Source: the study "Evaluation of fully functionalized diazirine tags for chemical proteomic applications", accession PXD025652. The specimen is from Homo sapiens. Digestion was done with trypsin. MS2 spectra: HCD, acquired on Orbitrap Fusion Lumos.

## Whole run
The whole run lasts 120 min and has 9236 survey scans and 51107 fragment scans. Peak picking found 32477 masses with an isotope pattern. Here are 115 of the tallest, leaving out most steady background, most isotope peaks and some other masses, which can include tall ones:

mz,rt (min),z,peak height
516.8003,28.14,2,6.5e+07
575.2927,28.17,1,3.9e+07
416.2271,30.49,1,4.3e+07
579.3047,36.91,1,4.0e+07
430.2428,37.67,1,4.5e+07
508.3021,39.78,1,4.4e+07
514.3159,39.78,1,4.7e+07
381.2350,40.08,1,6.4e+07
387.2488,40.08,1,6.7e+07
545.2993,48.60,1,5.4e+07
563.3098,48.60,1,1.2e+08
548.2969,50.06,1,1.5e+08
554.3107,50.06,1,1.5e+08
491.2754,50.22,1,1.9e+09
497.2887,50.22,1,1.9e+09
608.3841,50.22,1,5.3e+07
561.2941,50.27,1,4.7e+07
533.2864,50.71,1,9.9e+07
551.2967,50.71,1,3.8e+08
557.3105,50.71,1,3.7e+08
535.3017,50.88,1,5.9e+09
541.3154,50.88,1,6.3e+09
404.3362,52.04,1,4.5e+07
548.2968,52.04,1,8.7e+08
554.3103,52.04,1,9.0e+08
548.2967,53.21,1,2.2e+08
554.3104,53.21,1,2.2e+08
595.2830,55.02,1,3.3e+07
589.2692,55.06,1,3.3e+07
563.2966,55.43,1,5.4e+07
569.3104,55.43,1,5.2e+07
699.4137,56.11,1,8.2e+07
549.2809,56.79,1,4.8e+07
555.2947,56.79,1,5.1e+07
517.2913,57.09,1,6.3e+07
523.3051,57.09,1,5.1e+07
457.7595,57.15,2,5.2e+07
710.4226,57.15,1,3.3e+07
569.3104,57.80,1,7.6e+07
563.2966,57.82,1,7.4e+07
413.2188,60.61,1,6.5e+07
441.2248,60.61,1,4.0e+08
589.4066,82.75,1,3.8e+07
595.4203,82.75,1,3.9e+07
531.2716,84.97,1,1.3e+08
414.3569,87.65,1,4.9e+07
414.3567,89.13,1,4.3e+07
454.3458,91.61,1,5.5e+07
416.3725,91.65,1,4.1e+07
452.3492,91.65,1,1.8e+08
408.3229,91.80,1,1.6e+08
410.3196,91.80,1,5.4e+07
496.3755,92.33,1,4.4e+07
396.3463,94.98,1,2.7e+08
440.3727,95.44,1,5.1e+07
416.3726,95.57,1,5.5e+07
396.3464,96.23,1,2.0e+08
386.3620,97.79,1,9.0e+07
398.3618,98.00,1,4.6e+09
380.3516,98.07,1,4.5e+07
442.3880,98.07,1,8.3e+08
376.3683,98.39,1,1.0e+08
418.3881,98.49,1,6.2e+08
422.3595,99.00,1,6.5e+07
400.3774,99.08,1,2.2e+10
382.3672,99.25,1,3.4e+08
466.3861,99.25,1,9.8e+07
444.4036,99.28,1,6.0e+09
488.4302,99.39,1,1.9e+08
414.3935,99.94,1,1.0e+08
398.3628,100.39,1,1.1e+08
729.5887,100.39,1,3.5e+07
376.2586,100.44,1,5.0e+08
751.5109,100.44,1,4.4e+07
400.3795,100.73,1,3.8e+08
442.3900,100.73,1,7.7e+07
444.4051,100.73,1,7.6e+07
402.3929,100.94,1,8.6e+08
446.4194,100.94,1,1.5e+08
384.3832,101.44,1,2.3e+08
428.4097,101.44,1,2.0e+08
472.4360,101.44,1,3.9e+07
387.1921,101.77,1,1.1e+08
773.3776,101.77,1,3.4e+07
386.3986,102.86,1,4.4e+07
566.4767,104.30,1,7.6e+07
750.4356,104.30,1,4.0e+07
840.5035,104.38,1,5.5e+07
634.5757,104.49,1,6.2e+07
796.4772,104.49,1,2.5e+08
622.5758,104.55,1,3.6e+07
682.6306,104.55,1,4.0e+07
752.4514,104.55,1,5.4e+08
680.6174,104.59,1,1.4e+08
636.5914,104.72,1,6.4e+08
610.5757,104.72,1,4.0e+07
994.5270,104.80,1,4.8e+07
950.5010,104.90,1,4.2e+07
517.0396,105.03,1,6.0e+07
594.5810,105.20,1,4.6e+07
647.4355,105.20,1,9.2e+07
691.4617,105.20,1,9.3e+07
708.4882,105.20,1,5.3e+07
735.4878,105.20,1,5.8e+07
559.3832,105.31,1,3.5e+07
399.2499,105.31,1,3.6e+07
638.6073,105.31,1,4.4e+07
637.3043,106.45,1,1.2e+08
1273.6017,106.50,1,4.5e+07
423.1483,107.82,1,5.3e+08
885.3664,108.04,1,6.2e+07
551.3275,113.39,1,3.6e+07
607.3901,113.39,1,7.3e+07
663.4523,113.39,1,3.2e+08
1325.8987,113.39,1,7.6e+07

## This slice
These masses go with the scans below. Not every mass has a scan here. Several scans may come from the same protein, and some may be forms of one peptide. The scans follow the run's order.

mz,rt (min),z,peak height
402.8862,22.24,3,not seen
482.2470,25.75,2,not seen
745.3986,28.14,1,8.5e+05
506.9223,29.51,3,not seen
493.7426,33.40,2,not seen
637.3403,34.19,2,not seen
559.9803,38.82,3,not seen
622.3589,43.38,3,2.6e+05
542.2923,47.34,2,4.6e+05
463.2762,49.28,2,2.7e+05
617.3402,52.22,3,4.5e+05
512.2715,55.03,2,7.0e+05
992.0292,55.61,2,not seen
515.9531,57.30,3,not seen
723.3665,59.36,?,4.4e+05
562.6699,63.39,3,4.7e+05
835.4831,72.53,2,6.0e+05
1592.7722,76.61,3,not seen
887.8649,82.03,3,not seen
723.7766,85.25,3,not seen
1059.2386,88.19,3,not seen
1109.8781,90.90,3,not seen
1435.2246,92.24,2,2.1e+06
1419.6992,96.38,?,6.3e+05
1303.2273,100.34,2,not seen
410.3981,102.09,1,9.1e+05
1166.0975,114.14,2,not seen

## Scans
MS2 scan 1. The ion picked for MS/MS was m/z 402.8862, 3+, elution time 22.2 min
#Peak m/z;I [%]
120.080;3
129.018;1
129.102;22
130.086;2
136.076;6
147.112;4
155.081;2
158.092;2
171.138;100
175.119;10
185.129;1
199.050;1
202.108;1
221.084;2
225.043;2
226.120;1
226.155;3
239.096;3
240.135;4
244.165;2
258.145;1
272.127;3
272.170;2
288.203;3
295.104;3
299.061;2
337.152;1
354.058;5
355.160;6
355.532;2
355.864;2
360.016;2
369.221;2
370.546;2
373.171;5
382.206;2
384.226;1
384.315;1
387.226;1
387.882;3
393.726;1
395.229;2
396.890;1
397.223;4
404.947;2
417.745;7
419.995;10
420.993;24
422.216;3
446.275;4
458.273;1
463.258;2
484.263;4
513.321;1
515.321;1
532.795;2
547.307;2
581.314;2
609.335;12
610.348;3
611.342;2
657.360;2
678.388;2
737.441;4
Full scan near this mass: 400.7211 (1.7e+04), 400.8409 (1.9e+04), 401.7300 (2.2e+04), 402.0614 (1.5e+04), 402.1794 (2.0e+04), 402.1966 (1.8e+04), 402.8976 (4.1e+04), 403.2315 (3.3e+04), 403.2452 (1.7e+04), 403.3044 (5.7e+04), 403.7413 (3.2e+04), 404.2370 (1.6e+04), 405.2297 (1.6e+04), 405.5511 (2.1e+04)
What each peak is:
y5	609.335
y1	175.119
y7 2+	417.745
b3-H2O	355.160
immonium Y	136.076
b3	373.171
y4	446.275
b2-H2O	240.135
y2	288.203
y1-NH3	158.092
y6 2+	369.221
b2	258.145
Suggested sequence: EKDPKYSALR
Posterior probability: 0.99
From: Transmembrane protein 205 (TMEM205, Q6UW68)

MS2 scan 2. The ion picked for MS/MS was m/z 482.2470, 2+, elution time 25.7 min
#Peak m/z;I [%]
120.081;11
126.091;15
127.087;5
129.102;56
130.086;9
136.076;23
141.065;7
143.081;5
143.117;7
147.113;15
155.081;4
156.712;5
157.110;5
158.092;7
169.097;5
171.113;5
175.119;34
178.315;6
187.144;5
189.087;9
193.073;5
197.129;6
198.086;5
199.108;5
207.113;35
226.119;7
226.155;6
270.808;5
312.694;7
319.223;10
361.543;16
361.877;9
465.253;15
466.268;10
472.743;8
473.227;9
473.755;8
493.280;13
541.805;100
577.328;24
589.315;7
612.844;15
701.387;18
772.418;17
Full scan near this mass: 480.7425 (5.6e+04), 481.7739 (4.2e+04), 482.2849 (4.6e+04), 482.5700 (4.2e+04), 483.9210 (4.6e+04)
What each peak is: nothing assigned
Suggested sequence: none found

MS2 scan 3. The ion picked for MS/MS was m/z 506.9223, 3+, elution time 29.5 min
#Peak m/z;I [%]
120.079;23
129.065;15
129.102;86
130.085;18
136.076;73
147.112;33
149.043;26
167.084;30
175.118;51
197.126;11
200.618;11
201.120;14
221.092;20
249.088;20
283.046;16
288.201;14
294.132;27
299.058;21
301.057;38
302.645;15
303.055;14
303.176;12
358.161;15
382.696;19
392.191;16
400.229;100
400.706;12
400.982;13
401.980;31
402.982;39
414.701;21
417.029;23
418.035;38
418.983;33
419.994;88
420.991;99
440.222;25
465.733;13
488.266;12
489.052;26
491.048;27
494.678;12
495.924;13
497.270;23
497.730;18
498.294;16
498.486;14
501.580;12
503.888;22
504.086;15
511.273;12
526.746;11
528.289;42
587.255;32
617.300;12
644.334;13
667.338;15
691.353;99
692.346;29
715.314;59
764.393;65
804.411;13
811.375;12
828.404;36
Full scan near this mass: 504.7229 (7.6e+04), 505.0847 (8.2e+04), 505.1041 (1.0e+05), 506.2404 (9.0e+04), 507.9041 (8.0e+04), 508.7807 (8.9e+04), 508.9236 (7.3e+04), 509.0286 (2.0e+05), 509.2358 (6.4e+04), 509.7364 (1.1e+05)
What each peak is:
y4	400.229
y6	691.353
immonium Y	136.076
b6	715.314
y1	175.118
y5	528.289
b7	828.404
b5	587.255
b5 2+	294.132
b4	440.222
b7 2+	414.701
b6 2+	358.161
b7-NH3	811.375
y3	303.176
y4 2+	200.618
Suggested sequence: DRPAM[Oxidation]QLYQPGAR
Posterior probability: 0.99
From: Regulator of nonsense transcripts 3B (UPF3B, Q9BZI7)

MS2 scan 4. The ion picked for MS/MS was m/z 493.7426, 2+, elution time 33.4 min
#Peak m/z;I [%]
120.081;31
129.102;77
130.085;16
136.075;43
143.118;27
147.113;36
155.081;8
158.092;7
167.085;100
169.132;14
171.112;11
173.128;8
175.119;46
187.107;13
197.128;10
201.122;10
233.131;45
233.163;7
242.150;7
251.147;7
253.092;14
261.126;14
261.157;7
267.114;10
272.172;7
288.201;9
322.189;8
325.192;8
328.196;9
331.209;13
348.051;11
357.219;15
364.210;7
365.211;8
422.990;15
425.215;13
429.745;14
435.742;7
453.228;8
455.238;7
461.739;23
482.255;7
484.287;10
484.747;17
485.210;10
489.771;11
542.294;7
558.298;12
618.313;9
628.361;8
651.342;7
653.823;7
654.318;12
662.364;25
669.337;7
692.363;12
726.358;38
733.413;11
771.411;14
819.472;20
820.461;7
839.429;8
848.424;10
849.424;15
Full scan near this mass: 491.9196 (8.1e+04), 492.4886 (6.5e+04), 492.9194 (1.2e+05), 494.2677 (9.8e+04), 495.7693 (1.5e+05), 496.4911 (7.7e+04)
What each peak is:
y1	175.119
a2	233.131
immonium Y	136.075
y6	726.358
y6-CH4SO	662.364
b2	261.126
y3	485.210
b2-CH4SO	197.128
internal LGA	242.150
y1-NH3	158.092
y5	669.337
Suggested sequence: M[Oxidation]LGALYM[Oxidation]R
Posterior probability: 0.99
From: Pre-mRNA-splicing factor 38A (PRPF38A, Q8NAV1)

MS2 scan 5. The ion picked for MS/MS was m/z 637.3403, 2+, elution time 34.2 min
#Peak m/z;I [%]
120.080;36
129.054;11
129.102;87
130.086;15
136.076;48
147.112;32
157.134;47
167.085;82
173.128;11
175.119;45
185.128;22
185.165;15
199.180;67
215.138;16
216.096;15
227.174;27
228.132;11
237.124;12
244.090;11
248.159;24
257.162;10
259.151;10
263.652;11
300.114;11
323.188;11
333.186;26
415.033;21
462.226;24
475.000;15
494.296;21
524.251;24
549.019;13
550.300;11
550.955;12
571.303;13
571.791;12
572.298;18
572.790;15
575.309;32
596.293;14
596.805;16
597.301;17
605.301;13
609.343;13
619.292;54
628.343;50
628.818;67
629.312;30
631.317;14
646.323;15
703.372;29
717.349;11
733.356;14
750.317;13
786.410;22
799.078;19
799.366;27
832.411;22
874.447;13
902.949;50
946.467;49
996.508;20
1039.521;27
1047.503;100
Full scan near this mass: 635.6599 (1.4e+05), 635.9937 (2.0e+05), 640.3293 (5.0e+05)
What each peak is:
y9	1047.503
a2	199.180
prec-NH3 2+	628.818
prec-H2O 2+	628.343
y8	946.467
y1	175.119
y5	575.309
y6	703.372
b2	227.174
y3	333.186
y4	462.226
y9 2+	524.251
y7	832.411
b5	571.303
y10-H2O 2+	571.791
Suggested sequence: LLTNEQLESAR
Posterior probability: 0.99
From: Sideroflexin-1 (SFXN1, Q9H9B4)

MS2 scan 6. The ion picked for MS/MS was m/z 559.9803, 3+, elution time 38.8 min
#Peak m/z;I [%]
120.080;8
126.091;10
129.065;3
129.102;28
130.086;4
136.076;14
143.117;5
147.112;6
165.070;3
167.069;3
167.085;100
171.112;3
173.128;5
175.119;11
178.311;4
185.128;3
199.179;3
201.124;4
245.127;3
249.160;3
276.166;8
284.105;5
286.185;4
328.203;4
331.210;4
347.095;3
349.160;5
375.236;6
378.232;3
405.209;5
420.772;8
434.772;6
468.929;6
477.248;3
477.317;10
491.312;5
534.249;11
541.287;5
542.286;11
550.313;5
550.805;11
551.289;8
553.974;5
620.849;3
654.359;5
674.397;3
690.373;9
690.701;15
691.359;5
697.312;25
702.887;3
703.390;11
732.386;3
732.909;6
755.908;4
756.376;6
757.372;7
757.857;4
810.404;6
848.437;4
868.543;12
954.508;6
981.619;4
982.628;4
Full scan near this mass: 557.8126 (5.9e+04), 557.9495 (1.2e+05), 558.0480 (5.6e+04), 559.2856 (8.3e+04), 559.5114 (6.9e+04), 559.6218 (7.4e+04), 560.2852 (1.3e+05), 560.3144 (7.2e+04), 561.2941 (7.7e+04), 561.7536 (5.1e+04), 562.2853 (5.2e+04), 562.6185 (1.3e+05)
What each peak is:
y5	697.312
immonium Y	136.076
b9	868.543
y4	534.249
y1	175.119
y2	276.166
y12 2+	732.909
y6	810.404
b9 2+	434.772
b10 2+	491.312
y3	405.209
prec-H2O 3+	553.974
y5 2+	349.160
b10 isotope	982.628
b10	981.619
b8 2+	378.232
Suggested sequence: GGVKRISGLIYEETR
Posterior probability: 0.99
From: Histone H4 (H4C1, P62805)

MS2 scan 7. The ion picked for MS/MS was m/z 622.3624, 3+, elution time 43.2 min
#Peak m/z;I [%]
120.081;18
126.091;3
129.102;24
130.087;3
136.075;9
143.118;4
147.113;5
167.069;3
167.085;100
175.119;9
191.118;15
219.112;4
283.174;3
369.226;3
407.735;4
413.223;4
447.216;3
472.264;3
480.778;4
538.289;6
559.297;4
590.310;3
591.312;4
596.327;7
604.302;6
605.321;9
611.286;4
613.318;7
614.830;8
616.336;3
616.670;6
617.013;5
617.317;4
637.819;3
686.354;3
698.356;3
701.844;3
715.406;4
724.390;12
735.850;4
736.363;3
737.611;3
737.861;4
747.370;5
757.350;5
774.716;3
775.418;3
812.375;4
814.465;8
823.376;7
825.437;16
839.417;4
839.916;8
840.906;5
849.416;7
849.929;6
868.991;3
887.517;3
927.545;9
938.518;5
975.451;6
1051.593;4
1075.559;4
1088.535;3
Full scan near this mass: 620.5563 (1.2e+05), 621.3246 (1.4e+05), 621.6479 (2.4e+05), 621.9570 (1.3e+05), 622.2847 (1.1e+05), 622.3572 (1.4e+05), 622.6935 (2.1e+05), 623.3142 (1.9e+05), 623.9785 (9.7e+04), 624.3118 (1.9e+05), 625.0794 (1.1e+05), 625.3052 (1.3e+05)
What each peak is:
y9	825.437
y8	724.390
b9	927.545
y1	175.119
b8	814.465
y6	596.327
y10	938.518
y9 2+	413.223
y11	1051.593
b7	715.406
b8 2+	407.735
y18 2+	868.991
Suggested sequence: KSVTGEIVLITGAGHGIGR
Posterior probability: 0.90
From: Estradiol 17-beta-dehydrogenase 11 (HSD17B11, Q8NBQ5)

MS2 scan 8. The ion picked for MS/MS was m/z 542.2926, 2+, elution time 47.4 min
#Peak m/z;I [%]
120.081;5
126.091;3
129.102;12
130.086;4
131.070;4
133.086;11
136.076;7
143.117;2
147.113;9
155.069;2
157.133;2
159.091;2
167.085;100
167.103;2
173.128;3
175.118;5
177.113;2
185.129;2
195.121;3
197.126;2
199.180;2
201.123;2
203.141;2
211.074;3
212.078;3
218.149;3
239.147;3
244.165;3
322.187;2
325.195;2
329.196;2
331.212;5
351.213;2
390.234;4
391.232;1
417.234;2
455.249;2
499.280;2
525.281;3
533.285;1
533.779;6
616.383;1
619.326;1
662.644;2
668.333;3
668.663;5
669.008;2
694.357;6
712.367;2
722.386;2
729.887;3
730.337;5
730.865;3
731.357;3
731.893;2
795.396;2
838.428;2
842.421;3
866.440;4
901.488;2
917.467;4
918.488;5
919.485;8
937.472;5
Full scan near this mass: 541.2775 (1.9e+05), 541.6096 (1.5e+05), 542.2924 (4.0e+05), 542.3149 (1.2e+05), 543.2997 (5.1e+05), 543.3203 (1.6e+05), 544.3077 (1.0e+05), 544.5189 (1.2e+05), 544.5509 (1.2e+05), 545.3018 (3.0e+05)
What each peak is:
y1-H2O	129.102
y1	147.113
b6	694.357
prec-NH3 2+	533.779
b9	937.472
y1-NH3	130.086
b8	866.440
y4	390.234
y2	218.149
b7	795.396
y2-NH3	201.123
prec-H2O 2+	533.285
Suggested sequence: KHGLEETAAK
Posterior probability: 0.45
From: Estradiol 17-beta-dehydrogenase 11 (HSD17B11, Q8NBQ5), if the peptide is right

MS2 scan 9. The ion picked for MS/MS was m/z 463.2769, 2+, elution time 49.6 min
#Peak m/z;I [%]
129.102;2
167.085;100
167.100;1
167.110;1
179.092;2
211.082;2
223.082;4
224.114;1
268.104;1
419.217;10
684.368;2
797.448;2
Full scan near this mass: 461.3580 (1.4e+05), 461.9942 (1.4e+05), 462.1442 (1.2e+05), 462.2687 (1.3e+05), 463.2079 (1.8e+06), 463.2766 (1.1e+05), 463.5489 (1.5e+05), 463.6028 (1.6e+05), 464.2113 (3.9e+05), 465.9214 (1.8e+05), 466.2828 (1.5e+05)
What each peak is:
y6	684.368
y7	797.448
Suggested sequence: KIDSPPIR
Posterior probability: 0.90
From: SLIT-ROBO Rho GTPase-activating protein 1 (SRGAP1, Q7Z6B7)

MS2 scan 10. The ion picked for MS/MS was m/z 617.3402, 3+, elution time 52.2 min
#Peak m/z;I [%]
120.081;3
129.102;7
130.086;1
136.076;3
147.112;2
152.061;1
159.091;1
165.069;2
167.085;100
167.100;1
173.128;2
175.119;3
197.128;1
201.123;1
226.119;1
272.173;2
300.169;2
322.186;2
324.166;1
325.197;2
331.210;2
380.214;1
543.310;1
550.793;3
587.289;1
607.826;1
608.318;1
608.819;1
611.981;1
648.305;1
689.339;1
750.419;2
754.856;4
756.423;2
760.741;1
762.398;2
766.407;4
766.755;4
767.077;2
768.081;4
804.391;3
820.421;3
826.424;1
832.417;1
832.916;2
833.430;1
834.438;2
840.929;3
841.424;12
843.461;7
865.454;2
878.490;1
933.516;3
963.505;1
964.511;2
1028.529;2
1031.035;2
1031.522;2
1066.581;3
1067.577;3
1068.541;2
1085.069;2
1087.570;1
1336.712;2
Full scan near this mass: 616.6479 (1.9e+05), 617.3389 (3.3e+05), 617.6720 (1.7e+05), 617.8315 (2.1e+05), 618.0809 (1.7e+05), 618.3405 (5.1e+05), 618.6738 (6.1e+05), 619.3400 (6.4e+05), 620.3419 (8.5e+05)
What each peak is:
immonium Y	136.076
b11 2+	550.793
y1	175.119
y6	865.454
y7	964.511
y5	750.419
immonium W	159.091
Suggested sequence: RRGSSGSVVVDLLYWR
Posterior probability: 0.90
From: Isoform B of Reticulon-4 (RTN4, Q9NQC3-2)

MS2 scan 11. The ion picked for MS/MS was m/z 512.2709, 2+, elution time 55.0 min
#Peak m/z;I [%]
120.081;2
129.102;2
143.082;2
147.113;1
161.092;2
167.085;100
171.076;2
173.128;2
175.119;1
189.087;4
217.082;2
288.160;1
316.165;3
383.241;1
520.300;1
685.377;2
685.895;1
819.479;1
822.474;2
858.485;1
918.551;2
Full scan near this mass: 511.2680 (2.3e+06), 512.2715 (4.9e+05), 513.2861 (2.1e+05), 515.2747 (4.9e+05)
What each peak is: nothing assigned
Suggested sequence: no peptide assigned

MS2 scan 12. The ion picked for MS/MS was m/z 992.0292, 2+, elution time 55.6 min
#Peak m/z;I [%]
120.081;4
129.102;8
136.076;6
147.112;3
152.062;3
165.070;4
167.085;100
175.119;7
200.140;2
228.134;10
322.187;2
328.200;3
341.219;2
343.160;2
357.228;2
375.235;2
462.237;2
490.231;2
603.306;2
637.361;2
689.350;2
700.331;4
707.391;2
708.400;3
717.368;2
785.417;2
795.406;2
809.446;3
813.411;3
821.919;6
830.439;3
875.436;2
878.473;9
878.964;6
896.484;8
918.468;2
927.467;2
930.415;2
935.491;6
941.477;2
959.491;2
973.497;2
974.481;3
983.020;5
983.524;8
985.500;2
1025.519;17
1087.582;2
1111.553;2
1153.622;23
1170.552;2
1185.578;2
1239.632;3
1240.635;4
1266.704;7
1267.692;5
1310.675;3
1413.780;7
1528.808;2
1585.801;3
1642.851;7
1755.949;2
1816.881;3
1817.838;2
What each peak is:
y10	1153.622
y9	1025.519
b2	228.134
y16 2+	878.473
y8	896.484
prec-NH3 2+	983.524
y1	175.119
y11	1266.704
y12	1413.780
y15	1642.851
y15 2+	821.919
y17 2+	935.491
prec-H2O 2+	983.020
immonium F	120.081
b7-NH3	700.331
b8-NH3	813.411
y14	1585.801
b8	830.439
y6	708.400
y7	809.446
b7	717.368
y13	1528.808
y16	1755.949
y12 2+	707.391
y5	637.361
a2	200.140
b3	341.219
internal LGGD	343.160
b10	1087.582
Suggested sequence: LNLGGDFIKESTATTFLR
Posterior probability: 0.99
From: Protein YIPF4 (YIPF4, Q9BSR8)

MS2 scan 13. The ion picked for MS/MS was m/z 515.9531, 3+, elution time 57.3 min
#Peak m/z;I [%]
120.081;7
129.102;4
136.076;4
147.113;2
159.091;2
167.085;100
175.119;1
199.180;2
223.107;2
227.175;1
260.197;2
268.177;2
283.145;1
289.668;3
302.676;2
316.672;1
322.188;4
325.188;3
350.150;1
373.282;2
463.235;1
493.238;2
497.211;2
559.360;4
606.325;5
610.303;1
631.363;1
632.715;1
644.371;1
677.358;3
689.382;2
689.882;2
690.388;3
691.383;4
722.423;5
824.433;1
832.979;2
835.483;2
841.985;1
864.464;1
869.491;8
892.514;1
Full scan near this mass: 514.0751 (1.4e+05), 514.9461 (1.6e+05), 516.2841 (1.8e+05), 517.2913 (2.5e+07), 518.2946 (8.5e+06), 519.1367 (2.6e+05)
What each peak is:
y6	869.491
immonium F	120.081
b5	606.325
y5	722.423
immonium Y	136.076
y4	559.360
y1-H2O	129.102
b6	677.358
y2	260.197
a2	223.107
immonium W	159.091
y1	147.113
y3	373.282
b4	493.238
b7	824.433
internal FYWI	610.303
internal YWI	463.235
Suggested sequence: SYKNLAFYWILK
Posterior probability: 0.99
From: Retinoid-inducible serine carboxypeptidase (SCPEP1, Q9HB40)

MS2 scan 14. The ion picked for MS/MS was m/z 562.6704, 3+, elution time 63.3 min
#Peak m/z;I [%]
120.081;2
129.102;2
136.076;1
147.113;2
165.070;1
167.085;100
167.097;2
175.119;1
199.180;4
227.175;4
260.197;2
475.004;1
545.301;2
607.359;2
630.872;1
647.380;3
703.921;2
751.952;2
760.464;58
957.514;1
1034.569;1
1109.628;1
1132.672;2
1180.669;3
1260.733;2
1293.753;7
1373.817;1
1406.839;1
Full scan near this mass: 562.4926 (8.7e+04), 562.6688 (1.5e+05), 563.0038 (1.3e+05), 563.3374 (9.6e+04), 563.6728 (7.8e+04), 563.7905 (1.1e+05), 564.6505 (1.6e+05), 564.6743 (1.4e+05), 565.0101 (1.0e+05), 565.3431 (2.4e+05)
What each peak is:
b12	1293.753
b12 2+	647.380
b11	1180.669
y1-H2O	129.102
immonium F	120.081
y1	147.113
b10	1109.628
Suggested sequence: IGVLRVDDQIAIVFK
Posterior probability: 0.90
From: Serine/threonine-protein phosphatase 2A activator (PTPA, Q15257)

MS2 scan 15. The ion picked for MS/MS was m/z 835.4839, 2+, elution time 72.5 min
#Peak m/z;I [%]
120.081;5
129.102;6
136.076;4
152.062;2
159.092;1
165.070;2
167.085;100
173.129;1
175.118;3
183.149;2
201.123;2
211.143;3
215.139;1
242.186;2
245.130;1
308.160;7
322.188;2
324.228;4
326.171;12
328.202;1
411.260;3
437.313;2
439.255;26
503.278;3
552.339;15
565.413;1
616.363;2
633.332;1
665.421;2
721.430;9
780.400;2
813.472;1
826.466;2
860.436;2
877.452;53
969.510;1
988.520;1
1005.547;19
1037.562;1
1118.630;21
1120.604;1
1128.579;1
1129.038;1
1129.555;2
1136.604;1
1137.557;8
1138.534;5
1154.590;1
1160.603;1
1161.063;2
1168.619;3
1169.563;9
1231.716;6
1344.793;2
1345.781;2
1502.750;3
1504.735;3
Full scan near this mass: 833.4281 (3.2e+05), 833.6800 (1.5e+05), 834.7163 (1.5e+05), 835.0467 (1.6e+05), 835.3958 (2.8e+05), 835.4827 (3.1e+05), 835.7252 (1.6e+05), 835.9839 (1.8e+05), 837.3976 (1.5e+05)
What each peak is:
b4	439.255
y9	1118.630
y8	1005.547
b5	552.339
b3	326.171
y12 2+	721.430
b3-H2O	308.160
y10	1231.716
internal LPL	324.228
y8 2+	503.278
y1	175.118
a4	411.260
y10 2+	616.363
internal LPLL	437.313
y11	1344.793
b6	665.421
a2	201.123
y8-NH3	988.520
Suggested sequence: DLPLLIENM[Oxidation]KKALR
Posterior probability: 0.90
From: Anterior gradient protein 3 (AGR3, Q8TD06)

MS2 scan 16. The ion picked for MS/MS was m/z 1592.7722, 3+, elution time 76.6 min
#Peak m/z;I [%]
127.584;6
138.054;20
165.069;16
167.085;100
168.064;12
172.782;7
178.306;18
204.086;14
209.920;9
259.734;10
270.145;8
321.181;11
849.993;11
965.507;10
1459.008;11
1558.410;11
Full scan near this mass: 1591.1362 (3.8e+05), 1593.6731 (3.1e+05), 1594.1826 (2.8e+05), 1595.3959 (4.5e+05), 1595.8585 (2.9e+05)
What each peak is: nothing assigned
Suggested sequence: none found

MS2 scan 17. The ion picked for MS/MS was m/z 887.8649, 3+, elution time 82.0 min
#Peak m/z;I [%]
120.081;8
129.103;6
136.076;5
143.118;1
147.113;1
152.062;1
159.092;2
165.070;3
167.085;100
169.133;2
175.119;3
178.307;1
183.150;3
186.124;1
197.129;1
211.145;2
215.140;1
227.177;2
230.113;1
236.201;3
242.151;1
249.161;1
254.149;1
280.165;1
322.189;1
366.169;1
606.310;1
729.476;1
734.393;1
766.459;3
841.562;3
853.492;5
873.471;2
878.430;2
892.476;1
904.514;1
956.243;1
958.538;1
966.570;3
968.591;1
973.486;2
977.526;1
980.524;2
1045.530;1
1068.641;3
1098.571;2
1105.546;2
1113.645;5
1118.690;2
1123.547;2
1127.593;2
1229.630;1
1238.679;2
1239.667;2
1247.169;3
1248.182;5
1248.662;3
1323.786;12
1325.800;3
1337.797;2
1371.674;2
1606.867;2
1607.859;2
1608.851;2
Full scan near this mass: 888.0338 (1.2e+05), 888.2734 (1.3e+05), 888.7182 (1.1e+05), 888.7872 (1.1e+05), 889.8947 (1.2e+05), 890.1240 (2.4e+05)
What each peak is:
y11	1323.786
immonium F	120.081
y9	1113.645
immonium Y	136.076
y7	853.492
y8	966.570
y1	175.119
b7	841.562
y6	766.459
b12	1337.797
a2	249.161
y17-NH3 2+	958.538
Suggested sequence: LYKPLILPVTQAPIFISFFIALR selected as M+1
Posterior probability: 0.80
Alternatives: LYKPLILPVTQ[Deamidated]APIFISFFIALR, 0.10
From: Mitochondrial inner membrane protein OXA1L (OXA1L, Q15070)

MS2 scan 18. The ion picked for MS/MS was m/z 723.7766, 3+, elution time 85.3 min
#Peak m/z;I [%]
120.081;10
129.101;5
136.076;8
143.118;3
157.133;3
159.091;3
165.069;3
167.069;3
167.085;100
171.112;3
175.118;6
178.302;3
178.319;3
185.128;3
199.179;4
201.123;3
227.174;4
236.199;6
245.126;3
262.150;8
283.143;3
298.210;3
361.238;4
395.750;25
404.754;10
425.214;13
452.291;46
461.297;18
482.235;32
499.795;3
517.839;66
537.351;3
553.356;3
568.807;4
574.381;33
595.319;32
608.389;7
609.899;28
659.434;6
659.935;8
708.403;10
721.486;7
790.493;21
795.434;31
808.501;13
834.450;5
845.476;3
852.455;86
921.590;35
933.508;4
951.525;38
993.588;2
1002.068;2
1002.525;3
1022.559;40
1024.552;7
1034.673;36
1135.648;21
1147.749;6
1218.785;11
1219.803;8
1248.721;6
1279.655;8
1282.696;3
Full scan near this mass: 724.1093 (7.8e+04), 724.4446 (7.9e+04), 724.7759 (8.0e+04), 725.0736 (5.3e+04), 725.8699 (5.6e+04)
What each peak is:
y8	852.455
b10 2+	517.839
b9-H2O 2+	452.291
y10	1022.559
y9	951.525
b10	1034.673
b9	921.590
b11 2+	574.381
y5	595.319
y4	482.235
y7	795.434
b12 2+	609.899
b8-H2O 2+	395.750
b8-H2O	790.493
y11	1135.648
b9 2+	461.297
y3	425.214
b8	808.501
b12	1218.785
b8 2+	404.754
y6	708.403
immonium Y	136.076
b13 2+ isotope	659.935
y2	262.150
b6	608.389
y1	175.118
b11	1147.749
y12	1248.721
b13 2+	659.434
y8-H2O	834.450
internal LL-CO	199.179
internal LL	227.174
b7 2+	361.238
y9-H2O	933.508
internal LAL	298.210
internal LA	185.128
b5	537.351
internal AV-CO	143.118
internal LS	201.123
internal LA-CO	157.133
y2-NH3	245.126
internal AV	171.112
Suggested sequence: RAPVLALSLLLAVGSLIGYSR
Posterior probability: 0.99
From: Sugar phosphate exchanger 3 (SLC37A3, Q8NCC5)

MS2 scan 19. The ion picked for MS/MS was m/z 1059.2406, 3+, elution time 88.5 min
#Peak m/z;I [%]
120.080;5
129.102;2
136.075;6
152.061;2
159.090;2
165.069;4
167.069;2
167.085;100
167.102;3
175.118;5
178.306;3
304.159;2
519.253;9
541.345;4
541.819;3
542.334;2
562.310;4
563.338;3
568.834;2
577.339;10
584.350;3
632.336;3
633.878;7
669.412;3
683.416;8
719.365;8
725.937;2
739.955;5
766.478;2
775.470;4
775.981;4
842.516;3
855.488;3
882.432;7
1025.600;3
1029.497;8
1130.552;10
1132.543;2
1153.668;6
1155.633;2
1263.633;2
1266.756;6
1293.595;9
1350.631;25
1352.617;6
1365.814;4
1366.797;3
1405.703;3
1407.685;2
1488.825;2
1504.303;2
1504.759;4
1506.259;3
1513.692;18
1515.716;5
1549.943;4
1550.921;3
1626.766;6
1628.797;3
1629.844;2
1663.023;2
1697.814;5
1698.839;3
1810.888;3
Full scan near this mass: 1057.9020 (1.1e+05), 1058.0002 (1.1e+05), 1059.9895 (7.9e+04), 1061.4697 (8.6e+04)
What each peak is:
y11	1350.631
y12	1513.692
b12 2+	577.339
y9	1130.552
y4	519.253
y10	1293.595
b14 2+	683.416
y8	1029.497
y6	719.365
y7	882.432
b13 2+	633.878
y13	1626.766
b13	1266.756
immonium Y	136.075
b12	1153.668
y14	1697.814
immonium F	120.080
y1	175.118
b15 2+	739.955
b16 2+	775.470
b14	1365.814
b16	1549.943
b10	1025.600
b5	584.350
b8	855.488
y15	1810.888
y5	632.336
b11 2+	541.819
b17	1663.023
y2	304.159
b16-H2O 2+	766.478
b12-NH3 2+	568.834
Suggested sequence: TRNIVTGLGIGALVLAIYGYTFYSISQER
Posterior probability: 0.99
From: Cytochrome c oxidase assembly factor 3 homolog, mitochondrial (COA3, Q9Y2R0)

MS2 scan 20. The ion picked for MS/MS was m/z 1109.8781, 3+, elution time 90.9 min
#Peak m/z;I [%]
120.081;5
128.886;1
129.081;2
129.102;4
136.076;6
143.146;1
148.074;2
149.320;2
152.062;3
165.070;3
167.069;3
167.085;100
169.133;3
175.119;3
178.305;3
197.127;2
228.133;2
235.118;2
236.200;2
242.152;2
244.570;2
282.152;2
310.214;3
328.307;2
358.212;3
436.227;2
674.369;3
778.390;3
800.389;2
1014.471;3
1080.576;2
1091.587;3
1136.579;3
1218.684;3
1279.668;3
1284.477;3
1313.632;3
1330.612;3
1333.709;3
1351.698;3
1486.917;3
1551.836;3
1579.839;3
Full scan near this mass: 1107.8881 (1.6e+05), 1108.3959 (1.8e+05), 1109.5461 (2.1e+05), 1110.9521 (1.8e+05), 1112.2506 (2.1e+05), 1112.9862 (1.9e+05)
What each peak is: nothing assigned
Suggested sequence: no reliable match

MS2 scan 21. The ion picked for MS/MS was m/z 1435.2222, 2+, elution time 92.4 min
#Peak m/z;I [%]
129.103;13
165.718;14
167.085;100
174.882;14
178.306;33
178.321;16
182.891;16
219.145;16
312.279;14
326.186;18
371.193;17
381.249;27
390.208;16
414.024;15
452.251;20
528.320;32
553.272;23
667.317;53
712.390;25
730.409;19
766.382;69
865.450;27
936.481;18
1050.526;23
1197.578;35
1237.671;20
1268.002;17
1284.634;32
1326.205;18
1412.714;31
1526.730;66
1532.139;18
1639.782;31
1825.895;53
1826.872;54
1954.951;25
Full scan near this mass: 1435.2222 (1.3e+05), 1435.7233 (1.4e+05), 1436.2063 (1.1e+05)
What each peak is:
y6	766.382
y13	1526.730
y15	1825.895
y5	667.317
y10	1197.578
y11	1284.634
internal PAVLF	528.320
y12	1412.714
y7	865.450
internal PAVL	381.249
b7-H2O	712.390
y9	1050.526
y4	553.272
b5-H2O	452.251
b7	730.409
y8	936.481
b4	371.193
y3	390.208
Suggested sequence: TTPAVLFWQWINQSFNAVVNYTNR
Posterior probability: 0.99
From: Sideroflexin-1 (SFXN1, Q9H9B4)

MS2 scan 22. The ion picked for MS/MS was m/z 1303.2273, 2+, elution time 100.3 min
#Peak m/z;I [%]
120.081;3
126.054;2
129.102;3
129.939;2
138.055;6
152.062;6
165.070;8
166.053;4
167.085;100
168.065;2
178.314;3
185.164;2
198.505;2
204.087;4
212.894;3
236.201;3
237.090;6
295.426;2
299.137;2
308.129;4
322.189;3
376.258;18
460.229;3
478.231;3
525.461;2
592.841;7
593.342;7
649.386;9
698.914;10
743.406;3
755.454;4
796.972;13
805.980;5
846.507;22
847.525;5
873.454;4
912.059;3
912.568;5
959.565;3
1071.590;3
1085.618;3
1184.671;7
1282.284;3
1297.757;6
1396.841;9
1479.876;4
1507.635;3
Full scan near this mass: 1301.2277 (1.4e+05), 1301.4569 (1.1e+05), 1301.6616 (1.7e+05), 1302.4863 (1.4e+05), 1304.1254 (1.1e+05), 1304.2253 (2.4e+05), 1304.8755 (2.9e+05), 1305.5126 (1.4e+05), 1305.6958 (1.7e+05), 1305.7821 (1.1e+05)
What each peak is:
b13	1396.841
b11	1184.671
y2	237.090
b12	1297.757
y1	166.053
y3	308.129
b10	1085.618
y5	478.231
b6	743.406
Suggested sequence: IPQLYQSGVVVLVLTVLSSMGLAAM[Oxidation]
Posterior probability: 0.90
From: Succinate dehydrogenase cytochrome b560 subunit, mitochondrial (SDHC, Q99643)

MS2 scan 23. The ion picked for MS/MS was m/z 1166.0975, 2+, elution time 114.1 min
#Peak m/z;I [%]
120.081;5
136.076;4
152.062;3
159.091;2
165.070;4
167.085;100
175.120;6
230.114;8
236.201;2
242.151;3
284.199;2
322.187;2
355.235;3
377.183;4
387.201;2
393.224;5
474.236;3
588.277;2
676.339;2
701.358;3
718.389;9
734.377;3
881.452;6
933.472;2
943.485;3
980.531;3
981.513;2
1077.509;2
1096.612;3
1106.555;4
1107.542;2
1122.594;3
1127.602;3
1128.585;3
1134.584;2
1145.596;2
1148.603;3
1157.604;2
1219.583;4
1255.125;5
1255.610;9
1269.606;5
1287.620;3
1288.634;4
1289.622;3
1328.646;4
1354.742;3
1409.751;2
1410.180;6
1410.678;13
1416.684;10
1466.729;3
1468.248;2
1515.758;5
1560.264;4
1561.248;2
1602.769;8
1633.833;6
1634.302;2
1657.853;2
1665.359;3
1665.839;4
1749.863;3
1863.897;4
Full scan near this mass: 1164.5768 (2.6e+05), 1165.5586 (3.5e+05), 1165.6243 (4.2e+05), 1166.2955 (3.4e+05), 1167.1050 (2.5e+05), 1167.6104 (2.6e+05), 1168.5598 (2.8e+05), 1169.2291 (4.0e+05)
What each peak is:
y11	1416.684
y13	1602.769
y1	175.120
immonium F	120.081
y12	1515.758
y10	1269.606
y15	1863.897
immonium Y	136.076
y9	1106.555
y14	1749.863
y6	701.358
b4	355.235
y8	943.485
y4	474.236
internal GLA	242.151
b3	284.199
y3	387.201
y5	588.277
prec-NH3 2+	1157.604
Suggested sequence: LGLALNFSVFYYEILNSPDR
Posterior probability: 0.99
From: 14-3-3 protein epsilon (YWHAE, P62258)

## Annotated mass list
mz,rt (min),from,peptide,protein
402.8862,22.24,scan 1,EKDPKYSALR,TMEM205
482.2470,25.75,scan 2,unknown,-
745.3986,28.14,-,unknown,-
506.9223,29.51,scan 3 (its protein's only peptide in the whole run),DRPAM[Oxidation]QLYQPGAR,UPF3B (rests on one peptide)
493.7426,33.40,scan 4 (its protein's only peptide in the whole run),M[Oxidation]LGALYM[Oxidation]R,PRPF38A (rests on one peptide)
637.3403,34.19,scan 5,LLTNEQLESAR,SFXN1
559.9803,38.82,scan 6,GGVKRISGLIYEETR,H4C1
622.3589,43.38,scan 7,KSVTGEIVLITGAGHGIGR,HSD17B11
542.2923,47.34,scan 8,KHGLEETAAK (only a guess),"HSD17B11, if the peptide is right"
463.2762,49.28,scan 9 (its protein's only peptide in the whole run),KIDSPPIR,SRGAP1 (rests on one peptide)
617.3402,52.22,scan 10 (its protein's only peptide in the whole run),RRGSSGSVVVDLLYWR,RTN4 (rests on one peptide)
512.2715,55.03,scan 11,unknown,-
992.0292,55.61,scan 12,LNLGGDFIKESTATTFLR,YIPF4
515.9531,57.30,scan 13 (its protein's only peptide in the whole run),SYKNLAFYWILK,SCPEP1 (rests on one peptide)
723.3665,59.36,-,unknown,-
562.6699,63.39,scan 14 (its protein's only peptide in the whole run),IGVLRVDDQIAIVFK,PTPA (rests on one peptide)
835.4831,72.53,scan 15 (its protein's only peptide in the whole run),DLPLLIENM[Oxidation]KKALR,AGR3 (rests on one peptide)
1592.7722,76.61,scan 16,unknown,-
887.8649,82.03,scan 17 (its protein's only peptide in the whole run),LYKPLILPVTQAPIFISFFIALR selected as M+1 (uncertain),OXA1L (rests on one peptide)
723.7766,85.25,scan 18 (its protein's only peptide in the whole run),RAPVLALSLLLAVGSLIGYSR,SLC37A3 (rests on one peptide)
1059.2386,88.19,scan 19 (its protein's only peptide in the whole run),TRNIVTGLGIGALVLAIYGYTFYSISQER,COA3 (rests on one peptide)
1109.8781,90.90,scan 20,unknown,-
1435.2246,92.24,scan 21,TTPAVLFWQWINQSFNAVVNYTNR,SFXN1
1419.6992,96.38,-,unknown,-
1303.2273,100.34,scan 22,IPQLYQSGVVVLVLTVLSSMGLAAM[Oxidation],SDHC
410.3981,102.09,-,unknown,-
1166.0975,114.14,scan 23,LGLALNFSVFYYEILNSPDR,YWHAE

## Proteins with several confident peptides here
- Scans 5 and 21: 2 peptides of Sideroflexin-1 (SFXN1, Q9H9B4). These scans cover residues 38-48 and 113-136 of its 322 residues.